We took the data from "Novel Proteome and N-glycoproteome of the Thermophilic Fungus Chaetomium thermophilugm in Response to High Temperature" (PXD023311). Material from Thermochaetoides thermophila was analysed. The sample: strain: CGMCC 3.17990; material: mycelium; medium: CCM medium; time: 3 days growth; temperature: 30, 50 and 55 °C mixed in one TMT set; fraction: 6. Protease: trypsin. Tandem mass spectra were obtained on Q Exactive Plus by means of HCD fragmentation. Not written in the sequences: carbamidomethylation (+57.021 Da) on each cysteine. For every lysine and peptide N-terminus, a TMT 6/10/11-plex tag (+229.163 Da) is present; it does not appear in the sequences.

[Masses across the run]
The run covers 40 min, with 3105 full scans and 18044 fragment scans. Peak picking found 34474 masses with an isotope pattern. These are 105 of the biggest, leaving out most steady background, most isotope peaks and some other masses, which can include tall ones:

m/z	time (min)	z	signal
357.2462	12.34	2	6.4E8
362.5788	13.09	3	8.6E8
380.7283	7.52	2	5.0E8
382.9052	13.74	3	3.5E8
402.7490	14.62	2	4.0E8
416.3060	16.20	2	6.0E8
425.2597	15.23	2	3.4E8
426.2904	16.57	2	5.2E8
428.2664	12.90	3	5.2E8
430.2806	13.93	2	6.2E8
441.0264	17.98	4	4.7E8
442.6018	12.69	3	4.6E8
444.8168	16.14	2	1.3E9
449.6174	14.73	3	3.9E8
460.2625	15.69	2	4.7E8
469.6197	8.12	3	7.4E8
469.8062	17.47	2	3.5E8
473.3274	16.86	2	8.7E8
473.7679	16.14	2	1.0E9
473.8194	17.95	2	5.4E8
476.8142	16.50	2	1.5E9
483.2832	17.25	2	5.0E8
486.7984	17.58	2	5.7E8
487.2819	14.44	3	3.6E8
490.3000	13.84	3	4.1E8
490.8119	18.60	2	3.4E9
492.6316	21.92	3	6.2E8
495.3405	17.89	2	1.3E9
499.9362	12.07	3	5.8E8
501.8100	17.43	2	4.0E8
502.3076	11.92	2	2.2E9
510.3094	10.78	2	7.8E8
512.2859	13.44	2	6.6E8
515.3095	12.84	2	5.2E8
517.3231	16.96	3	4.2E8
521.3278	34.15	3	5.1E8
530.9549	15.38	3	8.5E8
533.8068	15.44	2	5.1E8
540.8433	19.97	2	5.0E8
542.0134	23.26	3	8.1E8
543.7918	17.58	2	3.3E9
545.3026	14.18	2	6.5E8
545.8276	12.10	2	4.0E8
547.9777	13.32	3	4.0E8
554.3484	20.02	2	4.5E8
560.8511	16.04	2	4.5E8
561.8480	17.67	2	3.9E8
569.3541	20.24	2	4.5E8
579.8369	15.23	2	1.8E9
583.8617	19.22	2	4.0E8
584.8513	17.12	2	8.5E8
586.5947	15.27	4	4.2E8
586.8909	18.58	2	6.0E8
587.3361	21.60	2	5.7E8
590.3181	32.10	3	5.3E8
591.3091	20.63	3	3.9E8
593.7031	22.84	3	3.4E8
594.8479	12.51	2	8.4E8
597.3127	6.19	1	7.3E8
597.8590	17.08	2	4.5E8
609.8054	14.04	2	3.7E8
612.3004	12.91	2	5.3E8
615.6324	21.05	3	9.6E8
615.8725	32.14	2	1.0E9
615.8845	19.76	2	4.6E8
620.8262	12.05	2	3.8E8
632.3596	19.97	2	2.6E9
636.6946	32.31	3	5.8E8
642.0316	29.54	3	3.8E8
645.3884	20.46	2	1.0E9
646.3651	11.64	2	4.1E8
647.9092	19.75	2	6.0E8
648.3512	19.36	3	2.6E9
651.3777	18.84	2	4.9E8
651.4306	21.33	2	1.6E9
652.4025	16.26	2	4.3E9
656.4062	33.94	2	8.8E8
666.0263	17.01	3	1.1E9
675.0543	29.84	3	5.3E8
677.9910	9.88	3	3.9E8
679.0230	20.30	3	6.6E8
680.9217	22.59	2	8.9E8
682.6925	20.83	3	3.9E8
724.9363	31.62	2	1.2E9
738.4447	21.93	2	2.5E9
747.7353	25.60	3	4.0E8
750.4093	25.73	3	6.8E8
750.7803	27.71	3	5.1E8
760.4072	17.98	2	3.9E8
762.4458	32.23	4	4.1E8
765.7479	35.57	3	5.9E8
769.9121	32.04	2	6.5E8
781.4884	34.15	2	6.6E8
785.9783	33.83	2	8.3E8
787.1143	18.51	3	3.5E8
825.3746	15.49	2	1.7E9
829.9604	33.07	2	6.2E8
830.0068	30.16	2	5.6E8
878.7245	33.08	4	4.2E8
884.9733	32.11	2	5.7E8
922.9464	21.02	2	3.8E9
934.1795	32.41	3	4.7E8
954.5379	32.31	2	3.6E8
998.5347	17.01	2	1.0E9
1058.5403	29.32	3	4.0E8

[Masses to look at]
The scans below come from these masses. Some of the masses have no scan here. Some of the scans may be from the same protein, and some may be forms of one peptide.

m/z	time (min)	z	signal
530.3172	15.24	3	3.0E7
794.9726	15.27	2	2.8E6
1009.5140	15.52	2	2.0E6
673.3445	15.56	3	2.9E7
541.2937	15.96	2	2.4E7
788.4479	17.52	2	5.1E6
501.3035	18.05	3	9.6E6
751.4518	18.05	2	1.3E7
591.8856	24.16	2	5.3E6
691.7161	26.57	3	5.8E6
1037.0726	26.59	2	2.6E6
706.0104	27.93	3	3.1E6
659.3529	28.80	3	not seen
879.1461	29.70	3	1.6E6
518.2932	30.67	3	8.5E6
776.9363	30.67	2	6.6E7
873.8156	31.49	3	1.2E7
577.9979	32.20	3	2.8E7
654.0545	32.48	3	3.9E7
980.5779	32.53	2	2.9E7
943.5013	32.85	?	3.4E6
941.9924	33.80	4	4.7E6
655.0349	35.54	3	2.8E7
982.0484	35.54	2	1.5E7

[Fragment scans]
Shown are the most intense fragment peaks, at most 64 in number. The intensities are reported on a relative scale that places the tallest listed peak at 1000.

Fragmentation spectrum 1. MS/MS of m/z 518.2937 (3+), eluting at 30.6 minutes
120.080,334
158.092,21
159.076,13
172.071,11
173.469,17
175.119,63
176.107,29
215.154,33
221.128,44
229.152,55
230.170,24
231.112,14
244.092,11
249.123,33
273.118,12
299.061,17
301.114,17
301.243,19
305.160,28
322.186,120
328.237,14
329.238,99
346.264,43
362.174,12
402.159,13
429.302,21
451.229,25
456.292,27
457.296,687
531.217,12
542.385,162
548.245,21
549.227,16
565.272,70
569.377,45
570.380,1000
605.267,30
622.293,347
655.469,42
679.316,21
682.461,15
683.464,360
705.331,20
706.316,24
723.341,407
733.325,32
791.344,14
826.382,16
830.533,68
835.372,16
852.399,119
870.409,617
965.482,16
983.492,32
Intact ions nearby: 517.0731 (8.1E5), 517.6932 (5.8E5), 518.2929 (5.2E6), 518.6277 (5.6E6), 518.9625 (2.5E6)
ID: VQLIFTGNEFR
Confidence in the match: 99%
Protein: Alanine--tRNA ligase (ALA1, G0SF58, Chaetomium thermophilum)
Peak labels:
ion	m/z
imm(F)	120.080
y1-NH3	158.092
int TG	159.076
int GN	172.071
y1	175.119
int FT-CO	221.128
whole tag	230.170
int FT-H2O	231.112
int NE	244.092
int FT	249.123
int TGN	273.118
int GNE	301.114
a1	301.243
y2-NH3	305.160
y2	322.186
b1	329.238
y6^2	362.174
int TGNE	402.159
a2	429.302
y3	451.229
b2	457.296
a3	542.385
y4-NH3	548.245
y4	565.272
b3	570.380
y5-NH3	605.267
y5	622.293
a4	655.469
b4	683.464
y6-H2O	705.331
y6-NH3	706.316
y6	723.341
b5	830.533
y7-H2O	852.399
y7	870.409
y8-H2O	965.482
y8	983.492

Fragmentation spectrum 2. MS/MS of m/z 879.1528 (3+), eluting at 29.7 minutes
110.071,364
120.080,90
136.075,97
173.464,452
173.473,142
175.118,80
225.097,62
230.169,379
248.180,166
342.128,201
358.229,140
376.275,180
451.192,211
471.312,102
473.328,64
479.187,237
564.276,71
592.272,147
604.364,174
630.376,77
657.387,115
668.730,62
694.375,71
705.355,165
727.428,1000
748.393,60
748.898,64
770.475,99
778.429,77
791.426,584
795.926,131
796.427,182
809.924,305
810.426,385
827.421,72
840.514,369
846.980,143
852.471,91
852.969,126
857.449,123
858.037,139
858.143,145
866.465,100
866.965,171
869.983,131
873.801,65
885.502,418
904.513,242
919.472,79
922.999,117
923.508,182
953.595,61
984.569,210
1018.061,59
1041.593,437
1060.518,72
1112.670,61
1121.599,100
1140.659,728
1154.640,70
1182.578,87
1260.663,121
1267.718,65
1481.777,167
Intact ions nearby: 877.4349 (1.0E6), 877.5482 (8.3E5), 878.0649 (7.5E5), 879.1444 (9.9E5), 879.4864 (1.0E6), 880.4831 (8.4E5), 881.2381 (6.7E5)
ID: QLWLDVGVPEDHILPGNM[Oxidation]K
Confidence in the match: 90%
Protein: Alanine--tRNA ligase (ALA1, G0SF58, Chaetomium thermophilum)
Peak labels:
ion	m/z
imm(H)	110.071
whole tag	230.169
int PED	342.128
b1	358.229
y1	376.275
b2	471.312
int PEDH	479.187
int PEDHI	592.272
y4-CH4SO	630.376
b3	657.387
y4	694.375
int PEDHIL	705.355
y5-CH4SO	727.428
y11^2	748.393
y11^2 isotope	748.898
b4	770.475
y5	791.426
b12^2	809.924
b12^2 isotope	810.426
y6-CH4SO	840.514
b13^2	866.465
y14-H2O^2	866.965
b5	885.502
y6	904.513
b14^2	922.999
b14^2 isotope	923.508
y7-CH4SO	953.595
b6	984.569
b7	1041.593
a8	1112.670
b8	1140.659
b11	1481.777

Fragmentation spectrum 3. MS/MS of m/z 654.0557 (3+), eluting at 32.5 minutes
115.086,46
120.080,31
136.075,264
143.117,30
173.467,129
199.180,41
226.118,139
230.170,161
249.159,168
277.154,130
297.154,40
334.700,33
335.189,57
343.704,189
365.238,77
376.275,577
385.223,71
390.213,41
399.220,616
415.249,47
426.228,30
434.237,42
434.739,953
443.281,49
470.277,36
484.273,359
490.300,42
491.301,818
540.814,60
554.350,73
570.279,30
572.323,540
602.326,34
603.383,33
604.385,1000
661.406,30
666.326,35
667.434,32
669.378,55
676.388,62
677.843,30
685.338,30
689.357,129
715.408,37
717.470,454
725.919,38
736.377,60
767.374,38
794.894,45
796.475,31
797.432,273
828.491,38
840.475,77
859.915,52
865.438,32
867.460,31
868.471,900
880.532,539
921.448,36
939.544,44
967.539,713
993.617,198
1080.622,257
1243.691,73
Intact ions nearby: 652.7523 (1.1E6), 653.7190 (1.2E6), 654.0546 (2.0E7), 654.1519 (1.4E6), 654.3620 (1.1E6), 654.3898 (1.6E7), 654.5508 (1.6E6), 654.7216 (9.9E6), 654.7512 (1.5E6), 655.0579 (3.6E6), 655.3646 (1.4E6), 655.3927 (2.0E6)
ID: VNEPQAVIYLIDK
Confidence in the match: 99%
Protein: ADF-H domain-containing protein (CTHT_0039080, G0S3W1, Chaetomium thermophilum)
Peak labels:
ion	m/z
imm(Y)	136.075
int PQ	226.118
whole tag	230.170
int IY-CO	249.159
int IY	277.154
int PQA	297.154
y1	376.275
b2	443.281
y2	491.301
b3	572.323
y3	604.385
b4	669.378
y4	717.470
b5	797.432
a6	840.475
b6	868.471
y5	880.532
a7	939.544
b7	967.539
y6	993.617
b8	1080.622
b9	1243.691

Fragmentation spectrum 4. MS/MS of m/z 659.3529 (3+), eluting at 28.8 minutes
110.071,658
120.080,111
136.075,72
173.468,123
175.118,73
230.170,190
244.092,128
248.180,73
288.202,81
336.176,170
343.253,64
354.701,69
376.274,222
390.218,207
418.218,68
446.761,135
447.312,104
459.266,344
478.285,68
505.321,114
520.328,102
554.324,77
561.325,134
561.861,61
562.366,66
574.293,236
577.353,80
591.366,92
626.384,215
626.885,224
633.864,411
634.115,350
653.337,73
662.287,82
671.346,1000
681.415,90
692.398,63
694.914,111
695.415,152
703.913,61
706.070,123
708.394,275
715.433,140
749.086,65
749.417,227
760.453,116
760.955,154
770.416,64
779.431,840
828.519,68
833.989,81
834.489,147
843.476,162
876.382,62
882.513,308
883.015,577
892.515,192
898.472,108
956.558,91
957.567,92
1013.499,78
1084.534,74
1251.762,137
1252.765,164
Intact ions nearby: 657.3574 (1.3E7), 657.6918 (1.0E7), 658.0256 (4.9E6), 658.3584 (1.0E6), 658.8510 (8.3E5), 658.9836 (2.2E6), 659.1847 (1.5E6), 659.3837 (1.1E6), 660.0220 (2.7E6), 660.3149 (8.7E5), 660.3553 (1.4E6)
ID: M[Oxidation]LAFAIADGAVPN[Deamidated]NIGR
Confidence in the match: 98%
Protein: Alanine--tRNA ligase (ALA1, G0SF58, Chaetomium thermophilum)
Peak labels:
ion	m/z
imm(F)	120.080
y1	175.118
whole tag	230.170
int ADG	244.092
y6^2	336.176
y4	459.266
b3	561.325
y5	574.293
y6	671.346
b4	708.394
b5-CH4SO	715.433
y7	770.416
b5	779.431
b6-CH4SO	828.519
b6	892.515
y9	898.472
y10	1013.499
y11	1084.534

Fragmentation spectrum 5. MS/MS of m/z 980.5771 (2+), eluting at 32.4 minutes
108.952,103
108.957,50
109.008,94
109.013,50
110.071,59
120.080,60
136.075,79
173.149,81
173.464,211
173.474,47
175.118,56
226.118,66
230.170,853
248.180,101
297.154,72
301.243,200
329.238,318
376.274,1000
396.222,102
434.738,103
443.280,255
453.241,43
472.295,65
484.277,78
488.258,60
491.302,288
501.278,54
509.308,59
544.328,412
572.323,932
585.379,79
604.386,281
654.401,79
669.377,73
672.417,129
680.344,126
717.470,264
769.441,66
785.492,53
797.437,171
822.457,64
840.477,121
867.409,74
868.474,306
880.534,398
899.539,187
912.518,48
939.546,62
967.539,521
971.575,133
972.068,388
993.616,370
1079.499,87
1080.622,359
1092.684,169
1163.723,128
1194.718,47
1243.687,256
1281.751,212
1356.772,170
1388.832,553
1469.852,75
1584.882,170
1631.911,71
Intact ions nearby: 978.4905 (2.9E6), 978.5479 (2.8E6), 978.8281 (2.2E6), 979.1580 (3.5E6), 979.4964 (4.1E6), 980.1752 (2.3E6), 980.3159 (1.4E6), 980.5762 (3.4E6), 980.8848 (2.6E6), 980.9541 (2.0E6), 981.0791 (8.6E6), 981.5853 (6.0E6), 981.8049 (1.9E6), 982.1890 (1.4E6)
Same neutral mass as scan 3, at another charge and at about the same time. Shared peaks include that scan's b8, b9, y1, y2, y3, y4, y5 and y6.
ID: VNEPQAVIYLIDK
Confidence in the match: 99%
Protein: ADF-H domain-containing protein (CTHT_0039080, G0S3W1, Chaetomium thermophilum)
Peak labels:
ion	m/z
imm(Y)	136.075
int PQ	226.118
whole tag	230.170
int PQA	297.154
a1	301.243
b1	329.238
y1	376.274
int PQAV	396.222
b2	443.280
y2	491.302
int PQAVI	509.308
a3	544.328
b3	572.323
y3	604.386
b4	669.377
y4	717.470
a5	769.441
b5	797.437
a6	840.477
b6	868.474
y5	880.534
a7	939.546
b7	967.539
p-H2O^2	971.575
p-NH3^2	972.068
y6	993.616
b8	1080.622
y7	1092.684
y8	1163.723
b9	1243.687
b10	1356.772
y10	1388.832
b11	1469.852
b12	1584.882
y12	1631.911

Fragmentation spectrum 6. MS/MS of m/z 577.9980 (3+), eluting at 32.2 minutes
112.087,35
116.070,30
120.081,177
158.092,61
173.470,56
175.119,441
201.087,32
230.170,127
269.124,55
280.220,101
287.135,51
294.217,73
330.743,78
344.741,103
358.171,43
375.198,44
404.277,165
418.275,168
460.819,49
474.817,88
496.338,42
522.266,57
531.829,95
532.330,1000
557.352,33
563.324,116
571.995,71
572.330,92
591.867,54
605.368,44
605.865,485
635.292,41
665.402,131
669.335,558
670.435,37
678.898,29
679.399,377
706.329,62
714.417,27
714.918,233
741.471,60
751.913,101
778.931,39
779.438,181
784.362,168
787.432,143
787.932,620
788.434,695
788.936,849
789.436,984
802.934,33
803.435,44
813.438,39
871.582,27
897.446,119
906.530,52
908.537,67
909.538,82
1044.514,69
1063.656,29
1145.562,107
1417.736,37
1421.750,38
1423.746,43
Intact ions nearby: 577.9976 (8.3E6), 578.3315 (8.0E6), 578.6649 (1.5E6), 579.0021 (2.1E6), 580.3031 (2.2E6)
ID: KTFLDFFAER
Confidence in the match: 99%
Protein: Alanine--tRNA ligase (ALA1, G0SF58, Chaetomium thermophilum)
Peak labels:
ion	m/z
imm(R-NH3)	112.087
imm(F)	120.081
y1-NH3	158.092
y1	175.119
int AE	201.087
whole tag	230.170
y2-NH3	287.135
b1^2	294.217
b2^2	344.741
y3-NH3	358.171
y3	375.198
b3^2	418.275
b4^2	474.817
y4	522.266
b5^2	532.330
p-H2O^3	571.995
p-H2O^3 isotope	572.330
b6^2	605.865
y5	669.335
b7^2	679.399
b8^2	714.918
b9^2	779.438
y6	784.362
y7	897.446
y8	1044.514
b5	1063.656
y9	1145.562

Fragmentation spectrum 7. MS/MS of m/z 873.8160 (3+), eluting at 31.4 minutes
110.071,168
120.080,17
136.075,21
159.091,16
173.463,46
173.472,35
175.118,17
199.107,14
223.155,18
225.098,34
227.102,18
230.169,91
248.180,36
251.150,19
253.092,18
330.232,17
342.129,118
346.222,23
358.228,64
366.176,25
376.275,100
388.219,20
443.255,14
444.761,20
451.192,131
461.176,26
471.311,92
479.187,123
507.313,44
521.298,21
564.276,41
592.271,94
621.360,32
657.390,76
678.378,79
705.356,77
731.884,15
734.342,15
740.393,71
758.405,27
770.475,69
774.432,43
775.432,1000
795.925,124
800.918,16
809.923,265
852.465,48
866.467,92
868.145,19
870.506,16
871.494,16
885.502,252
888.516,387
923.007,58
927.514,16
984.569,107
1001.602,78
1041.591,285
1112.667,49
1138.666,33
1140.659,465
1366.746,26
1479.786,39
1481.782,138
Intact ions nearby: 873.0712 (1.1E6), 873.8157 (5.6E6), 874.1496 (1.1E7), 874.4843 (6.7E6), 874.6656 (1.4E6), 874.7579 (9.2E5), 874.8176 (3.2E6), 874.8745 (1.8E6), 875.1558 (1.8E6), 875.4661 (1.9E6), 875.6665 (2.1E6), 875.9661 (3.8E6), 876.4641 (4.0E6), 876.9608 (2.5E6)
Compared with scan 2, this peptide measures about 16.01 Da lighter. Shared peaks include that scan's b6, b7, b8, b11, b12^2, b13^2, b14^2 and y1. Shifted by that mass, divided by the ion's charge: that scan's y4 to 678.378, y5 to 775.432, y6 to 888.516, y11^2 to 740.393.
ID: QLWLDVGVPEDHILPGNMK
Confidence in the match: 99%
Protein: Alanine--tRNA ligase (ALA1, G0SF58, Chaetomium thermophilum)
Peak labels:
ion	m/z
imm(H)	110.071
imm(W)	159.091
int PE-CO	199.107
int HI-CO	223.155
int DH-CO	225.098
int PE	227.102
whole tag	230.169
int HI	251.150
int DH	253.092
a1	330.232
int PED	342.129
b1	358.228
int DHI	366.176
y1	376.275
y5^2	388.219
y6^2	444.761
b2	471.311
int PEDH	479.187
y2	507.313
int PEDHI	592.271
y3	621.360
b3	657.390
y4	678.378
int PEDHIL	705.356
y11-NH3^2	731.884
y11^2	740.393
y5-NH3	758.405
b4	770.475
y5	775.432
b12-H2O^2	800.918
b12^2	809.923
b13^2	866.467
p-NH3^3	868.145
y6-NH3	871.494
b5	885.502
y6	888.516
b14^2	923.007
b6	984.569
y7	1001.602
b7	1041.591
a8	1112.667
y8	1138.666
b8	1140.659
b10	1366.746
y11	1479.786
b11	1481.782

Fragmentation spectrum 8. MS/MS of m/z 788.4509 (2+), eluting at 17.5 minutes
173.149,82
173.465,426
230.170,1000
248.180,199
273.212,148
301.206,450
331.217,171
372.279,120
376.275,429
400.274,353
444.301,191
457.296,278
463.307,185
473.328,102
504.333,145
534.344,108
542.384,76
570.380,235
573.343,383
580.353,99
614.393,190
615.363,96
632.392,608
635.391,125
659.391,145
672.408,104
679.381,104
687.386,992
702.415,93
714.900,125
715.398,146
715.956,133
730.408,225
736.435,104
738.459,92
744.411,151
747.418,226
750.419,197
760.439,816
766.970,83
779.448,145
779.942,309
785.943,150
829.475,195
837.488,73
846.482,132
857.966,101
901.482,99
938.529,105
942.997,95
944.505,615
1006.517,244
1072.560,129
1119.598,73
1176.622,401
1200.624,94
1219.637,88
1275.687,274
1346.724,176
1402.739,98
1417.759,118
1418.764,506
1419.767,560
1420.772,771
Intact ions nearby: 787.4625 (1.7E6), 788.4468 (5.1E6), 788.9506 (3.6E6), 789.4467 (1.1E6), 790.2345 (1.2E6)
ID: AVGLCVDQQK
Confidence in the match: 99%
Protein: Putative vacuolar protein sorting-associated protein (CTHT_0023300, G0S4R9, Chaetomium thermophilum)
Peak labels:
ion	m/z
whole tag	230.170
a1	273.212
b1	301.206
a2	372.279
y1	376.275
b2	400.274
b3	457.296
y2	504.333
a4	542.384
b4	570.380
y3-NH3	615.363
y3	632.392
a5	702.415
b5	730.408
y4	747.418
p-H2O^2	779.448
b6	829.475
y5	846.482
b7	944.505
y6	1006.517
b8	1072.560
y7	1119.598
y8	1176.622
b9	1200.624
y9	1275.687

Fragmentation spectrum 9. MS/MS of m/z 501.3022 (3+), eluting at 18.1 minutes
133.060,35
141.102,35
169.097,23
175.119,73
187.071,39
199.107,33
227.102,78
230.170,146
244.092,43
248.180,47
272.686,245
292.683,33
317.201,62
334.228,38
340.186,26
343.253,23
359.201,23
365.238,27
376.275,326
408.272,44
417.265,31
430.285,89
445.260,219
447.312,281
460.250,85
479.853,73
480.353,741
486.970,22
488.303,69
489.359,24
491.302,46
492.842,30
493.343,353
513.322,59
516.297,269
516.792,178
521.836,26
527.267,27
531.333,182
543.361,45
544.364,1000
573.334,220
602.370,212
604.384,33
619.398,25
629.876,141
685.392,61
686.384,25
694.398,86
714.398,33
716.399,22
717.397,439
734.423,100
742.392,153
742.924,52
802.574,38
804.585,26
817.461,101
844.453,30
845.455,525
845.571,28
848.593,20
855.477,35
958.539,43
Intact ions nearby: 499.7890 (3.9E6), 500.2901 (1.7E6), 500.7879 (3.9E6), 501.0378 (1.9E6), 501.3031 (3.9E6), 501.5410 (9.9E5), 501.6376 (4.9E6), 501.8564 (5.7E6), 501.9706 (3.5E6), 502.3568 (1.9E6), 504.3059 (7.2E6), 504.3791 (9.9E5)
ID: SLTADQIPAK
Confidence in the match: 99%
Protein: Uncharacterized protein (CTHT_0073750, G0SHX9, Chaetomium thermophilum)
Peak labels:
ion	m/z
int PA-CO	141.102
int PA	169.097
int AD	187.071
whole tag	230.170
int DQ	244.092
y3^2	272.686
b1	317.201
y1	376.275
b2	430.285
y2	447.312
b3-H2O	513.322
b3	531.333
y3	544.364
b4	602.370
b5	717.397
a6	817.461
b6	845.455
b7	958.539

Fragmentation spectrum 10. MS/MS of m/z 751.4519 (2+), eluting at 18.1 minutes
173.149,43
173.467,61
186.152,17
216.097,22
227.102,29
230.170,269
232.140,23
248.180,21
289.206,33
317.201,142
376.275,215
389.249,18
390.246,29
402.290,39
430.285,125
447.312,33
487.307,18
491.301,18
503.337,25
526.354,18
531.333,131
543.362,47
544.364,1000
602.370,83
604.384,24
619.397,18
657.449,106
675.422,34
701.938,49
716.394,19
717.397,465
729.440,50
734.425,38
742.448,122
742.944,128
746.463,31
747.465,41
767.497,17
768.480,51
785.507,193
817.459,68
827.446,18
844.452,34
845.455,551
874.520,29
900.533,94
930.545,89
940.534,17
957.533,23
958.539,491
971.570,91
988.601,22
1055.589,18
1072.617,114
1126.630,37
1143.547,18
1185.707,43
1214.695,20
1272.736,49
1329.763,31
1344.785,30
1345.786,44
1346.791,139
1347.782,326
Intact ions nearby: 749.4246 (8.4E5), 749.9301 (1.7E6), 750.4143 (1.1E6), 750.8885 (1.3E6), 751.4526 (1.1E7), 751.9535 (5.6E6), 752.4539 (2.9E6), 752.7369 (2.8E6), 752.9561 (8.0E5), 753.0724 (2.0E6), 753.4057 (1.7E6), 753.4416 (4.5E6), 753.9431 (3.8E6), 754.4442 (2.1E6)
The same neutral mass as scan 9, at another charge and at about the same time. Shared peaks include that scan's b3, b4, b5, b6, b7, y1, y2 and y3.
ID: SLTADQIPAK
Confidence in the match: 99%
Protein: Uncharacterized protein (CTHT_0073750, G0SHX9, Chaetomium thermophilum)
Peak labels:
ion	m/z
whole tag	230.170
a1	289.206
b1	317.201
y1	376.275
a2	402.290
b2	430.285
y2	447.312
a3	503.337
y3-H2O	526.354
b3	531.333
y3	544.364
b4	602.370
y4	657.449
b5	717.397
p-H2O^2	742.448
p-NH3^2	742.944
y5-NH3	768.480
y5	785.507
a6	817.459
b6-H2O	827.446
b6	845.455
y6	900.533
a7	930.545
b7-H2O	940.534
b7	958.539
y7	971.570
b8	1055.589
y8	1072.617
b9	1126.630
y9	1185.707

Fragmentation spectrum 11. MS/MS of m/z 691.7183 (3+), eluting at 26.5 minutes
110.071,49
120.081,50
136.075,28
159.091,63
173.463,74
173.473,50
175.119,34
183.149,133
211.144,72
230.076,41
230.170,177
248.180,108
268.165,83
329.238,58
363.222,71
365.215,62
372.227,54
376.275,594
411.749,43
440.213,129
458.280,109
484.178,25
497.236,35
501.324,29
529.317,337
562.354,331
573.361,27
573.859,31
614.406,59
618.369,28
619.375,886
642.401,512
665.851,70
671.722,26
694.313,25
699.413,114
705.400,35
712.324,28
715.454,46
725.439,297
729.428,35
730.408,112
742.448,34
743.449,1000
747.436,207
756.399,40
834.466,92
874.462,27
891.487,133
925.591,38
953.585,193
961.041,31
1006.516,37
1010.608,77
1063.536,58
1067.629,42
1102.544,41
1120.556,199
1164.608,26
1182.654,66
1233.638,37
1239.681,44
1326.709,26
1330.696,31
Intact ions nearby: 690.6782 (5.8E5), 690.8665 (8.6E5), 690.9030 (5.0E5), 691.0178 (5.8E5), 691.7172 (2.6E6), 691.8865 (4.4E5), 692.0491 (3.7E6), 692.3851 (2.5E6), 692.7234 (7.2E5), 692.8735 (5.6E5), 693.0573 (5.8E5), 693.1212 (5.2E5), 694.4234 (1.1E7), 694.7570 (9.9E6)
ID: VEAITPLGGDGSQGWK
Confidence in the match: 99%
Protein: L-2-hydroxyglutarate dehydrogenase, mitochondrial (CTHT_0033760, G0S5V5, Chaetomium thermophilum)
Peak labels:
ion	m/z
imm(W)	159.091
int PL-CO	183.149
int PL	211.144
int GGD	230.076
whole tag	230.170
int PLG	268.165
b1	329.238
y1	376.275
int PLGGD	440.213
b2	458.280
int PLGGDG	497.236
a3	501.324
b3	529.317
y2	562.354
a4	614.406
y3	619.375
b4	642.401
y11^2	665.851
a5	715.454
b5-H2O	725.439
y4-H2O	729.428
y4-NH3	730.408
b5	743.449
y4	747.436
y5	834.466
y6-NH3	874.462
y6	891.487
a7	925.591
b7	953.585
y7	1006.516
b8	1010.608
y8	1063.536
b9	1067.629
y9-H2O	1102.544
y9	1120.556
b10	1182.654
y10	1233.638
b11	1239.681
b12	1326.709
y11	1330.696

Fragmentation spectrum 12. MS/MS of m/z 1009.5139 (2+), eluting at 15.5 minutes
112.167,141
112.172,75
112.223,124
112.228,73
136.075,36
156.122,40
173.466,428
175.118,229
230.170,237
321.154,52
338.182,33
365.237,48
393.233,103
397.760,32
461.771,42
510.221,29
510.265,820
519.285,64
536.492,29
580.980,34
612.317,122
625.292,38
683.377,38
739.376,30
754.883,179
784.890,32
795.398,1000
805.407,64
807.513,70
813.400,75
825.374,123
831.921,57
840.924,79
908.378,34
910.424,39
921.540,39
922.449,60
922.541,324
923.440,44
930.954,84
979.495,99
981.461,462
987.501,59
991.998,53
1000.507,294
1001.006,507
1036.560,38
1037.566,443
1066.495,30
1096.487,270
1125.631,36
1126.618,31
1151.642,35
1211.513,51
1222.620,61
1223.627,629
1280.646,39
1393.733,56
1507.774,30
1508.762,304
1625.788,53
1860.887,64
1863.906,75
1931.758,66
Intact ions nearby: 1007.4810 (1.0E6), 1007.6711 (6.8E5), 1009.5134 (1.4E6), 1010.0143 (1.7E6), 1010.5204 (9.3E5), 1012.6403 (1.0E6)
ID: YGKDDADGIDTAYR
Confidence in the match: 99%
Protein: Alanine--tRNA ligase (ALA1, G0SF58, Chaetomium thermophilum)
Peak labels:
ion	m/z
imm(Y)	136.075
y1	175.118
whole tag	230.170
y2-NH3	321.154
y2	338.182
a1	365.237
b1	393.233
y4	510.265
b7^2	612.317
y5	625.292
b10^2	754.883
y12^2	784.890
y7	795.398
b11^2	805.407
b3	807.513
y13^2	813.400
b12-H2O^2	831.921
b12^2	840.924
y8	910.424
b13^2	922.449
b4	922.541
y9	981.461
p-H2O^2	1000.507
p-NH3^2	1001.006
b5	1037.566
y10	1096.487
y11	1211.513
b7	1223.627
b8	1280.646
b9	1393.733
b10	1508.762
y13	1625.788

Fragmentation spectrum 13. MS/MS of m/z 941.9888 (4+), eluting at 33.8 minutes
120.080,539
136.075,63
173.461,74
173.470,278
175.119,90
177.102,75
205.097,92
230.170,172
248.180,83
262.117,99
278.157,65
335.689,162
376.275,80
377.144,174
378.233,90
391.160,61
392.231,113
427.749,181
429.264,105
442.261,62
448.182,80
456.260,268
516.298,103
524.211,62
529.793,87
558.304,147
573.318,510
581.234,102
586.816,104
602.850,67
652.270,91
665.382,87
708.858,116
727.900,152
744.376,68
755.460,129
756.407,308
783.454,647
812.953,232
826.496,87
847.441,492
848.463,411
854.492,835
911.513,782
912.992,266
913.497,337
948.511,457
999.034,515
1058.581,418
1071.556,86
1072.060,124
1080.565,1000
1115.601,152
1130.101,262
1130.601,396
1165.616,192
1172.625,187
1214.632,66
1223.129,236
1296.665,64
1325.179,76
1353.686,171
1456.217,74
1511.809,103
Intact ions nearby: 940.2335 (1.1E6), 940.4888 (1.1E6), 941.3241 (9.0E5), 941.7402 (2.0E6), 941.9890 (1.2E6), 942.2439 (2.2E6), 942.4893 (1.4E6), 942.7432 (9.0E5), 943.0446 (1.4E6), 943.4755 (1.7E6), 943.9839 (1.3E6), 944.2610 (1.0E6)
ID: AQSGPLAGFGGFDAVYTAEAIGSYKPSLNNFR via the M+1 peak
Confidence in the match: 99%
Protein: Uncharacterized protein (CTHT_0073750, G0SHX9, Chaetomium thermophilum)
Peak labels:
ion	m/z
imm(F)	120.080
imm(Y)	136.075
y1	175.119
int GF-CO	177.102
int GF	205.097
whole tag	230.170
int NF	262.117
int GGFD	377.144
int GFDA	391.160
b2	429.264
b3	516.298
b4	573.318
y8^2	602.850
int GSYK	665.382
y10^2	727.900
a6	755.460
y11^2	756.407
b6	783.454
y12^2	812.953
a7	826.496
y7	847.441
y13^2	848.463
b7	854.492
b8	911.513
y14^2	912.992
y14^2 isotope	913.497
y15^2	948.511
y16^2	999.034
b9	1058.581
y17-H2O^2	1071.556
y17-NH3^2	1072.060
y17^2	1080.565
b10	1115.601
y18^2	1130.101
y18^2 isotope	1130.601
y19^2	1165.616
b11	1172.625
y20^2	1223.129
y21^2	1296.665
y22^2	1325.179
y23^2	1353.686
y11	1511.809

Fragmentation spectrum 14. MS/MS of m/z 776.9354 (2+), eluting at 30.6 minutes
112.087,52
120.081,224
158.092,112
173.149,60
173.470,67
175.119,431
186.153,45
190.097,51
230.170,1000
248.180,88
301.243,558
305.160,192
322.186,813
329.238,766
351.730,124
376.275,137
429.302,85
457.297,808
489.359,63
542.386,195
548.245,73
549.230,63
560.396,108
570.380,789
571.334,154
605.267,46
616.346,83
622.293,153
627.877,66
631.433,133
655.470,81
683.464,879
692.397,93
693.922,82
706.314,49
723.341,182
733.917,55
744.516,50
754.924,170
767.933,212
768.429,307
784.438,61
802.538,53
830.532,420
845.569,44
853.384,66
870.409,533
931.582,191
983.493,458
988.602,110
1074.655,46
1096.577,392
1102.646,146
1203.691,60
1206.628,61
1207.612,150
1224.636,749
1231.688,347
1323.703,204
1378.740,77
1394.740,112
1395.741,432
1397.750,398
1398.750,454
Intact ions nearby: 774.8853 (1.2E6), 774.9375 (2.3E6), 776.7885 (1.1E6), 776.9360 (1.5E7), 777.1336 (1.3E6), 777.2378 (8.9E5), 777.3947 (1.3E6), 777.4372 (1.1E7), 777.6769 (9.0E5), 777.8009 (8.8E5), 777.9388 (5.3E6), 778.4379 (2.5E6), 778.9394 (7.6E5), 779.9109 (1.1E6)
The same neutral mass as scan 1, in a different charge state and at about the same time. Shared peaks include that scan's b4, b5, y1, y2, y5, y6, y7 and y8.
ID: VQLIFTGNEFR
Confidence in the match: 99%
Protein: Alanine--tRNA ligase (ALA1, G0SF58, Chaetomium thermophilum)
Peak labels:
ion	m/z
imm(R-NH3)	112.087
imm(F)	120.081
y1-NH3	158.092
y1	175.119
whole tag	230.170
a1	301.243
y2-NH3	305.160
y2	322.186
b1	329.238
a2	429.302
b2	457.297
a3	542.386
y4-NH3	548.245
b3	570.380
y5-NH3	605.267
y5	622.293
a4	655.470
b4	683.464
y6-NH3	706.314
y6	723.341
p-H2O^2	767.933
p-NH3^2	768.429
a5	802.538
b5	830.532
y7-NH3	853.384
y7	870.409
b6	931.582
y8	983.493
b7	988.602
a8	1074.655
y9	1096.577
b8	1102.646
a9	1203.691
y10-H2O	1206.628
y10-NH3	1207.612
y10	1224.636
b9	1231.688
Another precursor seems to contribute: KDPNVEIETTIAALK, charge 3, m/z 777.14; its peaks: y1 376.275, y2 489.359, y3 560.396, y4 631.433, y5 744.516, y6 845.569

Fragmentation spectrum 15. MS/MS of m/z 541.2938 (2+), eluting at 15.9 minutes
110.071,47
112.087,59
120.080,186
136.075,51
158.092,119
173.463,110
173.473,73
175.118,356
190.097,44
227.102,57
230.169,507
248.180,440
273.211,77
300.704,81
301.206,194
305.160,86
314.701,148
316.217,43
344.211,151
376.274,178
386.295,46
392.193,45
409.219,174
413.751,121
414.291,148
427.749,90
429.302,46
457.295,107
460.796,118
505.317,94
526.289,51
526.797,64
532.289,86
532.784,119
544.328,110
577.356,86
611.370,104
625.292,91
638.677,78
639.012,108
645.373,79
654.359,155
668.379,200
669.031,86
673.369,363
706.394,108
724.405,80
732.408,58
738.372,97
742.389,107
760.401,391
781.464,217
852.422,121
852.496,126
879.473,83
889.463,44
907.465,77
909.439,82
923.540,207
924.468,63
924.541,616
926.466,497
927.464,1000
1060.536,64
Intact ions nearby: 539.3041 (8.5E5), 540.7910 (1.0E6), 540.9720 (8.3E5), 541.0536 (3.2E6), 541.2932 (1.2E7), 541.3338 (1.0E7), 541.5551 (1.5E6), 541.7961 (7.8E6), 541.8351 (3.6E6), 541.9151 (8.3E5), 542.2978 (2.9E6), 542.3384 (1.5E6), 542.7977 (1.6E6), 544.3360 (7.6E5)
ID: NLSESFR
Confidence in the match: 99%
Protein: Uncharacterized protein (CTHT_0073750, G0SHX9, Chaetomium thermophilum)
Peak labels:
ion	m/z
imm(R-NH3)	112.087
imm(F)	120.080
y1-NH3	158.092
y1	175.118
whole tag	230.169
y2-NH3	305.160
a1	316.217
b1	344.211
y3-NH3	392.193
y3	409.219
a2	429.302
b2	457.295
p-H2O^2	532.289
p-NH3^2	532.784
b3	544.328
y5	625.292
a4	645.373
b4	673.369
a5	732.408
y6	738.372
b5-H2O	742.389
b5	760.401
a6	879.473
b6-H2O	889.463
b6	907.465

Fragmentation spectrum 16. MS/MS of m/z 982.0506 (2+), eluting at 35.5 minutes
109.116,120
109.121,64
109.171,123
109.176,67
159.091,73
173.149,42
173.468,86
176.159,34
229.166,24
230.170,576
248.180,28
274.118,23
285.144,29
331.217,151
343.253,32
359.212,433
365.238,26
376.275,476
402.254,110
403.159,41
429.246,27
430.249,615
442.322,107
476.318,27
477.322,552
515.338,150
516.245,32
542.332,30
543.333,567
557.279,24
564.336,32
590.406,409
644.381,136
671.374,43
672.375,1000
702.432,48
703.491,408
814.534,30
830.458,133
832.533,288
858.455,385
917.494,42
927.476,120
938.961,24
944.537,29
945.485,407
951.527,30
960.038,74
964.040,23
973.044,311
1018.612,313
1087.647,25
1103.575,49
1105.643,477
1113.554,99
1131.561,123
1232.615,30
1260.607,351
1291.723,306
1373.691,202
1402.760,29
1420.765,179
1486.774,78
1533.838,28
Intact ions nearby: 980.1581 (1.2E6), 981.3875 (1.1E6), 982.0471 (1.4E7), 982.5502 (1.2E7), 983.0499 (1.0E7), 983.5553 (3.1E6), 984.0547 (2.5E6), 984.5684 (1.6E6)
ID: EAIEWSWELLTK
Confidence in the match: 99%
Protein: Alanine--tRNA ligase (ALA1, G0SF58, Chaetomium thermophilum)
Peak labels:
ion	m/z
imm(W)	159.091
whole tag	230.170
int WS	274.118
a1	331.217
b1	359.212
y1	376.275
a2	402.254
int EWS	403.159
b2	430.249
y2	477.322
a3	515.338
int IEWS	516.245
b3	543.333
y3	590.406
a4	644.381
b4	672.375
y4	703.491
a5	830.458
y5	832.533
b5	858.455
a6	917.494
b6-H2O	927.476
b6	945.485
p-H2O^2	973.044
y6	1018.612
a7	1103.575
y7	1105.643
b7-H2O	1113.554
b7	1131.561
a8	1232.615
b8	1260.607
y8	1291.723
b9	1373.691
y9-H2O	1402.760
y9	1420.765
b10	1486.774
y10	1533.838

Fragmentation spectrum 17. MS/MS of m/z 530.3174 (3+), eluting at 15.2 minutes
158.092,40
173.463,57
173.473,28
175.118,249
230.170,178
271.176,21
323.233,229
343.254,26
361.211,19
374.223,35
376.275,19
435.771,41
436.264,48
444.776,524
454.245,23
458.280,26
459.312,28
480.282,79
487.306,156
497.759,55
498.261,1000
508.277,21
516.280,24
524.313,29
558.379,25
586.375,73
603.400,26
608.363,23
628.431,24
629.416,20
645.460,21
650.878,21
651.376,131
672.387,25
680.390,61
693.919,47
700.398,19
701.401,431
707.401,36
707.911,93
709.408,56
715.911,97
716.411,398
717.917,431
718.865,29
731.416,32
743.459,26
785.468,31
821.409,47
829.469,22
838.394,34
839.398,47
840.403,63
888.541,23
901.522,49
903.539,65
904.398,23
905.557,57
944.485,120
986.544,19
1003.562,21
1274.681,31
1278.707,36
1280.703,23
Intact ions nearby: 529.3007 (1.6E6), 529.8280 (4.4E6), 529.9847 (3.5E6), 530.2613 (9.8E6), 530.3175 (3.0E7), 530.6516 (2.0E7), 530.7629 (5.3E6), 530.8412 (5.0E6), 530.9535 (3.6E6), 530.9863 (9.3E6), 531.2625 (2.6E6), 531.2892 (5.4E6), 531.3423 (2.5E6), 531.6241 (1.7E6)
ID: GSLVDQDKLR
Confidence in the match: 99%
Protein: Alanine--tRNA ligase (ALA1, G0SF58, Chaetomium thermophilum)
Peak labels:
ion	m/z
y1-NH3	158.092
y1	175.118
whole tag	230.170
y2-NH3	271.176
y3^2	323.233
b2	374.223
y5-H2O^2	435.771
y5-NH3^2	436.264
y5^2	444.776
a3	459.312
b3	487.306
p-H2O^3	524.313
a4	558.379
b4	586.375
y8^2	608.363
y3-NH3	628.431
y3	645.460
b8^2	651.376
b5	701.401
b9^2	707.911
y4-NH3	743.459
y5	888.541
b7	944.485
y6-NH3	986.544
y6	1003.562

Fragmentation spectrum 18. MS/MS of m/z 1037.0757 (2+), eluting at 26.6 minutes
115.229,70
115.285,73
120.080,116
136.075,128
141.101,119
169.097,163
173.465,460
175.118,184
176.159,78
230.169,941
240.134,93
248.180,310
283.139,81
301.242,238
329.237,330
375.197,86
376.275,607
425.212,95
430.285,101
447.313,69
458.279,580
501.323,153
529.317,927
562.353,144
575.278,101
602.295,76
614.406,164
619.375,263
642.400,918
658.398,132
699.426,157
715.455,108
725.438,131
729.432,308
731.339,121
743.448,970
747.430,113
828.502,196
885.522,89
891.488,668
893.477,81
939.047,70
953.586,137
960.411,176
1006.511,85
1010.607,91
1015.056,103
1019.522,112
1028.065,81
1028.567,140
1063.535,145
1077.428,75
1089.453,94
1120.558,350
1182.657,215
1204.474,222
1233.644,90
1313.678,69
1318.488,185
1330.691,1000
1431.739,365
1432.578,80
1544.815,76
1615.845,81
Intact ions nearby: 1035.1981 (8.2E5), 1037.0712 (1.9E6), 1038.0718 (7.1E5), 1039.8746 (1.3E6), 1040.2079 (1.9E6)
The same neutral mass as scan 11, in a different charge state and at about the same time. Shared peaks include that scan's y3, y4, y6, y7, y8, y9, y10 and y11.
ID: VEAITPLGGDGSQGWK
Confidence in the match: 90%
Protein: L-2-hydroxyglutarate dehydrogenase, mitochondrial (CTHT_0033760, G0S5V5, Chaetomium thermophilum)
Peak labels:
ion	m/z
whole tag	230.169
a1	301.242
b1	329.237
y1	376.275
a2	430.285
b2	458.279
a3	501.323
b3	529.317
y2	562.353
a4	614.406
y3	619.375
b4	642.400
a5	715.455
b5-H2O	725.438
b5	743.448
y4	747.430
y6	891.488
b7	953.586
y7	1006.511
b8	1010.607
p-H2O^2	1028.065
p-H2O^2 isotope	1028.567
y8	1063.535
y9	1120.558
b10	1182.657
y10	1233.644
y11	1330.691
y12	1431.739
y13	1544.815
y14	1615.845

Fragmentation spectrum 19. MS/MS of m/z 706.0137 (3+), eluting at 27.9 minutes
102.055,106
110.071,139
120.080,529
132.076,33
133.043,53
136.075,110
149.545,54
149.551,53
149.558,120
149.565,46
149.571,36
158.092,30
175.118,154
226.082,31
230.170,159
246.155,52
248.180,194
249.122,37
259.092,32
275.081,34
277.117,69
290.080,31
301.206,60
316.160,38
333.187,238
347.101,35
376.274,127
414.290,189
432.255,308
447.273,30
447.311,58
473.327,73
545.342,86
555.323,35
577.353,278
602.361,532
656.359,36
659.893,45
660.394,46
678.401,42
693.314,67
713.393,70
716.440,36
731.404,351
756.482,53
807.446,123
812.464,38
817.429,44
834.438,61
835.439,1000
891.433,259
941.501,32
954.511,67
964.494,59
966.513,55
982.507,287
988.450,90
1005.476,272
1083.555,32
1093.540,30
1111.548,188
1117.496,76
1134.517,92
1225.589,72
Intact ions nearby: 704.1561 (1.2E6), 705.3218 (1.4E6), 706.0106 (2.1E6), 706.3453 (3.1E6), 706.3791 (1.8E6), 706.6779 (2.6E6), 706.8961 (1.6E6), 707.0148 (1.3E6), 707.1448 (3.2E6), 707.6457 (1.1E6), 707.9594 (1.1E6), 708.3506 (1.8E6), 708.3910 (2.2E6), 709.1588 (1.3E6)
ID: ALYEEFENCEGIVSAR
Confidence in the match: 99%
Protein: RRM domain-containing protein (CTHT_0060190, G0SEZ0, Chaetomium thermophilum)
Peak labels:
ion	m/z
imm(E)	102.055
imm(F)	120.080
imm(C(cam))	133.043
imm(Y)	136.075
y1-NH3	158.092
y1	175.118
whole tag	230.170
y2	246.155
int EF-CO	249.122
int EE	259.092
int NC	275.081
int EF	277.117
int CE	290.080
b1	301.206
y3-NH3	316.160
y3	333.187
int CEG	347.101
b2	414.290
y4	432.255
y5	545.342
b3	577.353
y6	602.361
y7-H2O	713.393
y7	731.404
a5	807.446
b5-H2O	817.429
b5	835.439
y8	891.433
a6	954.511
b6-H2O	964.494
b6	982.507
y9-NH3	988.450
y9	1005.476
a7	1083.555
b7-H2O	1093.540
b7	1111.548
y10-NH3	1117.496
y10	1134.517
b8	1225.589

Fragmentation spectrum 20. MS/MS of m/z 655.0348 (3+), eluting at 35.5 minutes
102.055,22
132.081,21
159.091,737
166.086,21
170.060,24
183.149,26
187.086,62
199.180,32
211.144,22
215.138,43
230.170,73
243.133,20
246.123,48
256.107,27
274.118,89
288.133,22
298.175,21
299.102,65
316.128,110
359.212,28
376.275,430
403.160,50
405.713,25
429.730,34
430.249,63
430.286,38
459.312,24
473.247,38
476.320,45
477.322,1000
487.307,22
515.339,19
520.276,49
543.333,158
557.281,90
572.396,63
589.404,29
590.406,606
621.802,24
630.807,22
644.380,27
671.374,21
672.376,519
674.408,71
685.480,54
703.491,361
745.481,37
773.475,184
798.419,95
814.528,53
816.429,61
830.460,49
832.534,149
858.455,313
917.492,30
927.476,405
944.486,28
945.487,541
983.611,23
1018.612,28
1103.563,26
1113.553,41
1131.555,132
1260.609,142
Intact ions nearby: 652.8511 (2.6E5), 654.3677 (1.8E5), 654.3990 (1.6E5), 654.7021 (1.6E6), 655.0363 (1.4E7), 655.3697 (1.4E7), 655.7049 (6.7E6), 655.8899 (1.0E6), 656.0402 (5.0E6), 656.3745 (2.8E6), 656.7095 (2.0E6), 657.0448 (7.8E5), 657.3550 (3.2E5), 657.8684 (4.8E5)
The same neutral mass as scan 16, in a different charge state and at about the same time. The peaks in common include that scan's b7, b8, y1, y2, y3, y4, y5 and y6.
ID: EAIEWSWELLTK
Confidence in the match: 99%
Protein: Alanine--tRNA ligase (ALA1, G0SF58, Chaetomium thermophilum)
Peak labels:
ion	m/z
imm(E)	102.055
imm(W)	159.091
int LT	215.138
whole tag	230.170
int IE	243.133
int WS-CO	246.123
int WS-H2O	256.107
int WS	274.118
int EW-CO	288.133
int EW	316.128
b1	359.212
y1	376.275
int EWS	403.160
b2	430.249
y2-H2O	459.312
y2	477.322
a3	515.339
b3	543.333
y3-H2O	572.396
y3	590.406
a4	644.380
b4	672.376
y4-H2O	685.480
y4	703.491
y5-H2O	814.528
a5	830.460
y5	832.534
b5	858.455
a6	917.492
b6-H2O	927.476
b6	945.487
y6	1018.612
a7	1103.563
b7-H2O	1113.553
b7	1131.555
b8	1260.609

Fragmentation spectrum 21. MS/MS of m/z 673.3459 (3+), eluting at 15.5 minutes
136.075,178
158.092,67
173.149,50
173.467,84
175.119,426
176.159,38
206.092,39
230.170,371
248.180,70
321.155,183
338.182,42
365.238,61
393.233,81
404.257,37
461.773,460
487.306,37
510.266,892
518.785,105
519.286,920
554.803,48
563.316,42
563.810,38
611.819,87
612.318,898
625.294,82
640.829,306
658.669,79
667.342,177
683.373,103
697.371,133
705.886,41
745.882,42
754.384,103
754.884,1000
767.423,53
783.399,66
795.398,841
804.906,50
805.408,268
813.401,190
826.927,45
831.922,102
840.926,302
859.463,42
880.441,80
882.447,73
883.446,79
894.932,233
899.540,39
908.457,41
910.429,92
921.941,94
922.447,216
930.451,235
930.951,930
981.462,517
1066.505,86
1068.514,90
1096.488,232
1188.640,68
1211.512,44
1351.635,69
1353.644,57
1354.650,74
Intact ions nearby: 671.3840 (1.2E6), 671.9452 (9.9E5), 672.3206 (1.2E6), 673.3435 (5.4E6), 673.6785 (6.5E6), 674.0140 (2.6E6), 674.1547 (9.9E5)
Same neutral mass as scan 12, in a different charge state and at about the same time. Shared peaks include scan 12's y4, y5, y7, y8, y9, y10, y11 and y13^2.
ID: YGKDDADGIDTAYR
Confidence in the match: 99%
Protein: Alanine--tRNA ligase (ALA1, G0SF58, Chaetomium thermophilum)
Peak labels:
ion	m/z
imm(Y)	136.075
y1-NH3	158.092
y1	175.119
whole tag	230.170
y2-NH3	321.155
y2	338.182
a1	365.238
b1	393.233
b3^2	404.257
b4^2	461.773
y4	510.266
b5^2	519.286
b6^2	554.803
b7^2	612.318
y5	625.294
b8^2	640.829
p-H2O^3	667.342
b9^2	697.371
b10-H2O^2	745.882
b10^2	754.884
y7	795.398
b11^2	805.408
y13^2	813.401
b12-H2O^2	831.922
b12^2	840.926
y8	910.429
y9	981.462
y10	1096.488
y11	1211.512

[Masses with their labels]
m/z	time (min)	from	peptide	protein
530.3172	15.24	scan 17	GSLVDQDKLR	ALA1
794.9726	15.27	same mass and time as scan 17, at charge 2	GSLVDQDKLR	ALA1
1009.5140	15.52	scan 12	YGKDDADGIDTAYR	ALA1
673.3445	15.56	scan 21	YGKDDADGIDTAYR	ALA1
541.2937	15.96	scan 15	NLSESFR	Uncharacterized protein (G0SHX9)
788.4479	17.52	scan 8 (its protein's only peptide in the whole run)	AVGLCVDQQK	Putative vacuolar protein sorting-associated protein (G0S4R9) (rests on one peptide)
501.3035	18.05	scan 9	SLTADQIPAK	Uncharacterized protein (G0SHX9)
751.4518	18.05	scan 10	SLTADQIPAK	Uncharacterized protein (G0SHX9)
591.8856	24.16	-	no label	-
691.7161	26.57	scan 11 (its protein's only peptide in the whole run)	VEAITPLGGDGSQGWK	L-2-hydroxyglutarate dehydrogenase, mitochondrial (G0S5V5) (rests on one peptide)
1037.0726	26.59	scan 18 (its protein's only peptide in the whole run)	VEAITPLGGDGSQGWK	L-2-hydroxyglutarate dehydrogenase, mitochondrial (G0S5V5) (rests on one peptide)
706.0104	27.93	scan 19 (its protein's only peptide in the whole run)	ALYEEFENCEGIVSAR	RRM domain-containing protein (G0SEZ0) (rests on one peptide)
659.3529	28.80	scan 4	M[Oxidation]LAFAIADGAVPN[Deamidated]NIGR	ALA1
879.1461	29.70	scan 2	QLWLDVGVPEDHILPGNM[Oxidation]K	ALA1
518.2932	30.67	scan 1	VQLIFTGNEFR	ALA1
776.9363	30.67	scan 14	VQLIFTGNEFR	ALA1
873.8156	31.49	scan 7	QLWLDVGVPEDHILPGNMK	ALA1
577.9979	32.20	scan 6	KTFLDFFAER	ALA1
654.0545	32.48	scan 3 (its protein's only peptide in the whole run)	VNEPQAVIYLIDK	ADF-H domain-containing protein (G0S3W1) (rests on one peptide)
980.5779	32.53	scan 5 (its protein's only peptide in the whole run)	VNEPQAVIYLIDK	ADF-H domain-containing protein (G0S3W1) (rests on one peptide)
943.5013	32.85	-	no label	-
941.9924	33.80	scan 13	AQSGPLAGFGGFDAVYTAEAIGSYKPSLNNFR via the M+1 peak	Uncharacterized protein (G0SHX9)
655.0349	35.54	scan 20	EAIEWSWELLTK	ALA1
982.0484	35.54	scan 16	EAIEWSWELLTK	ALA1

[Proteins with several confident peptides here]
- Scans 1, 2, 4, 6, 7, 12, 14, 16, 17, 20 and 21: 7 peptides of Alanine--tRNA ligase (ALA1, G0SF58, Chaetomium thermophilum). These scans cover residues 159-168, 260-271, 301-319, 430-443, 451-467, 647-657 and 767-776 of its 1105 residues.
- Scans 9, 10, 13 and 15: 3 peptides of Uncharacterized protein (CTHT_0073750, G0SHX9, Chaetomium thermophilum). These scans cover residues 72-78, 141-172 and 197-206 of its 266 residues.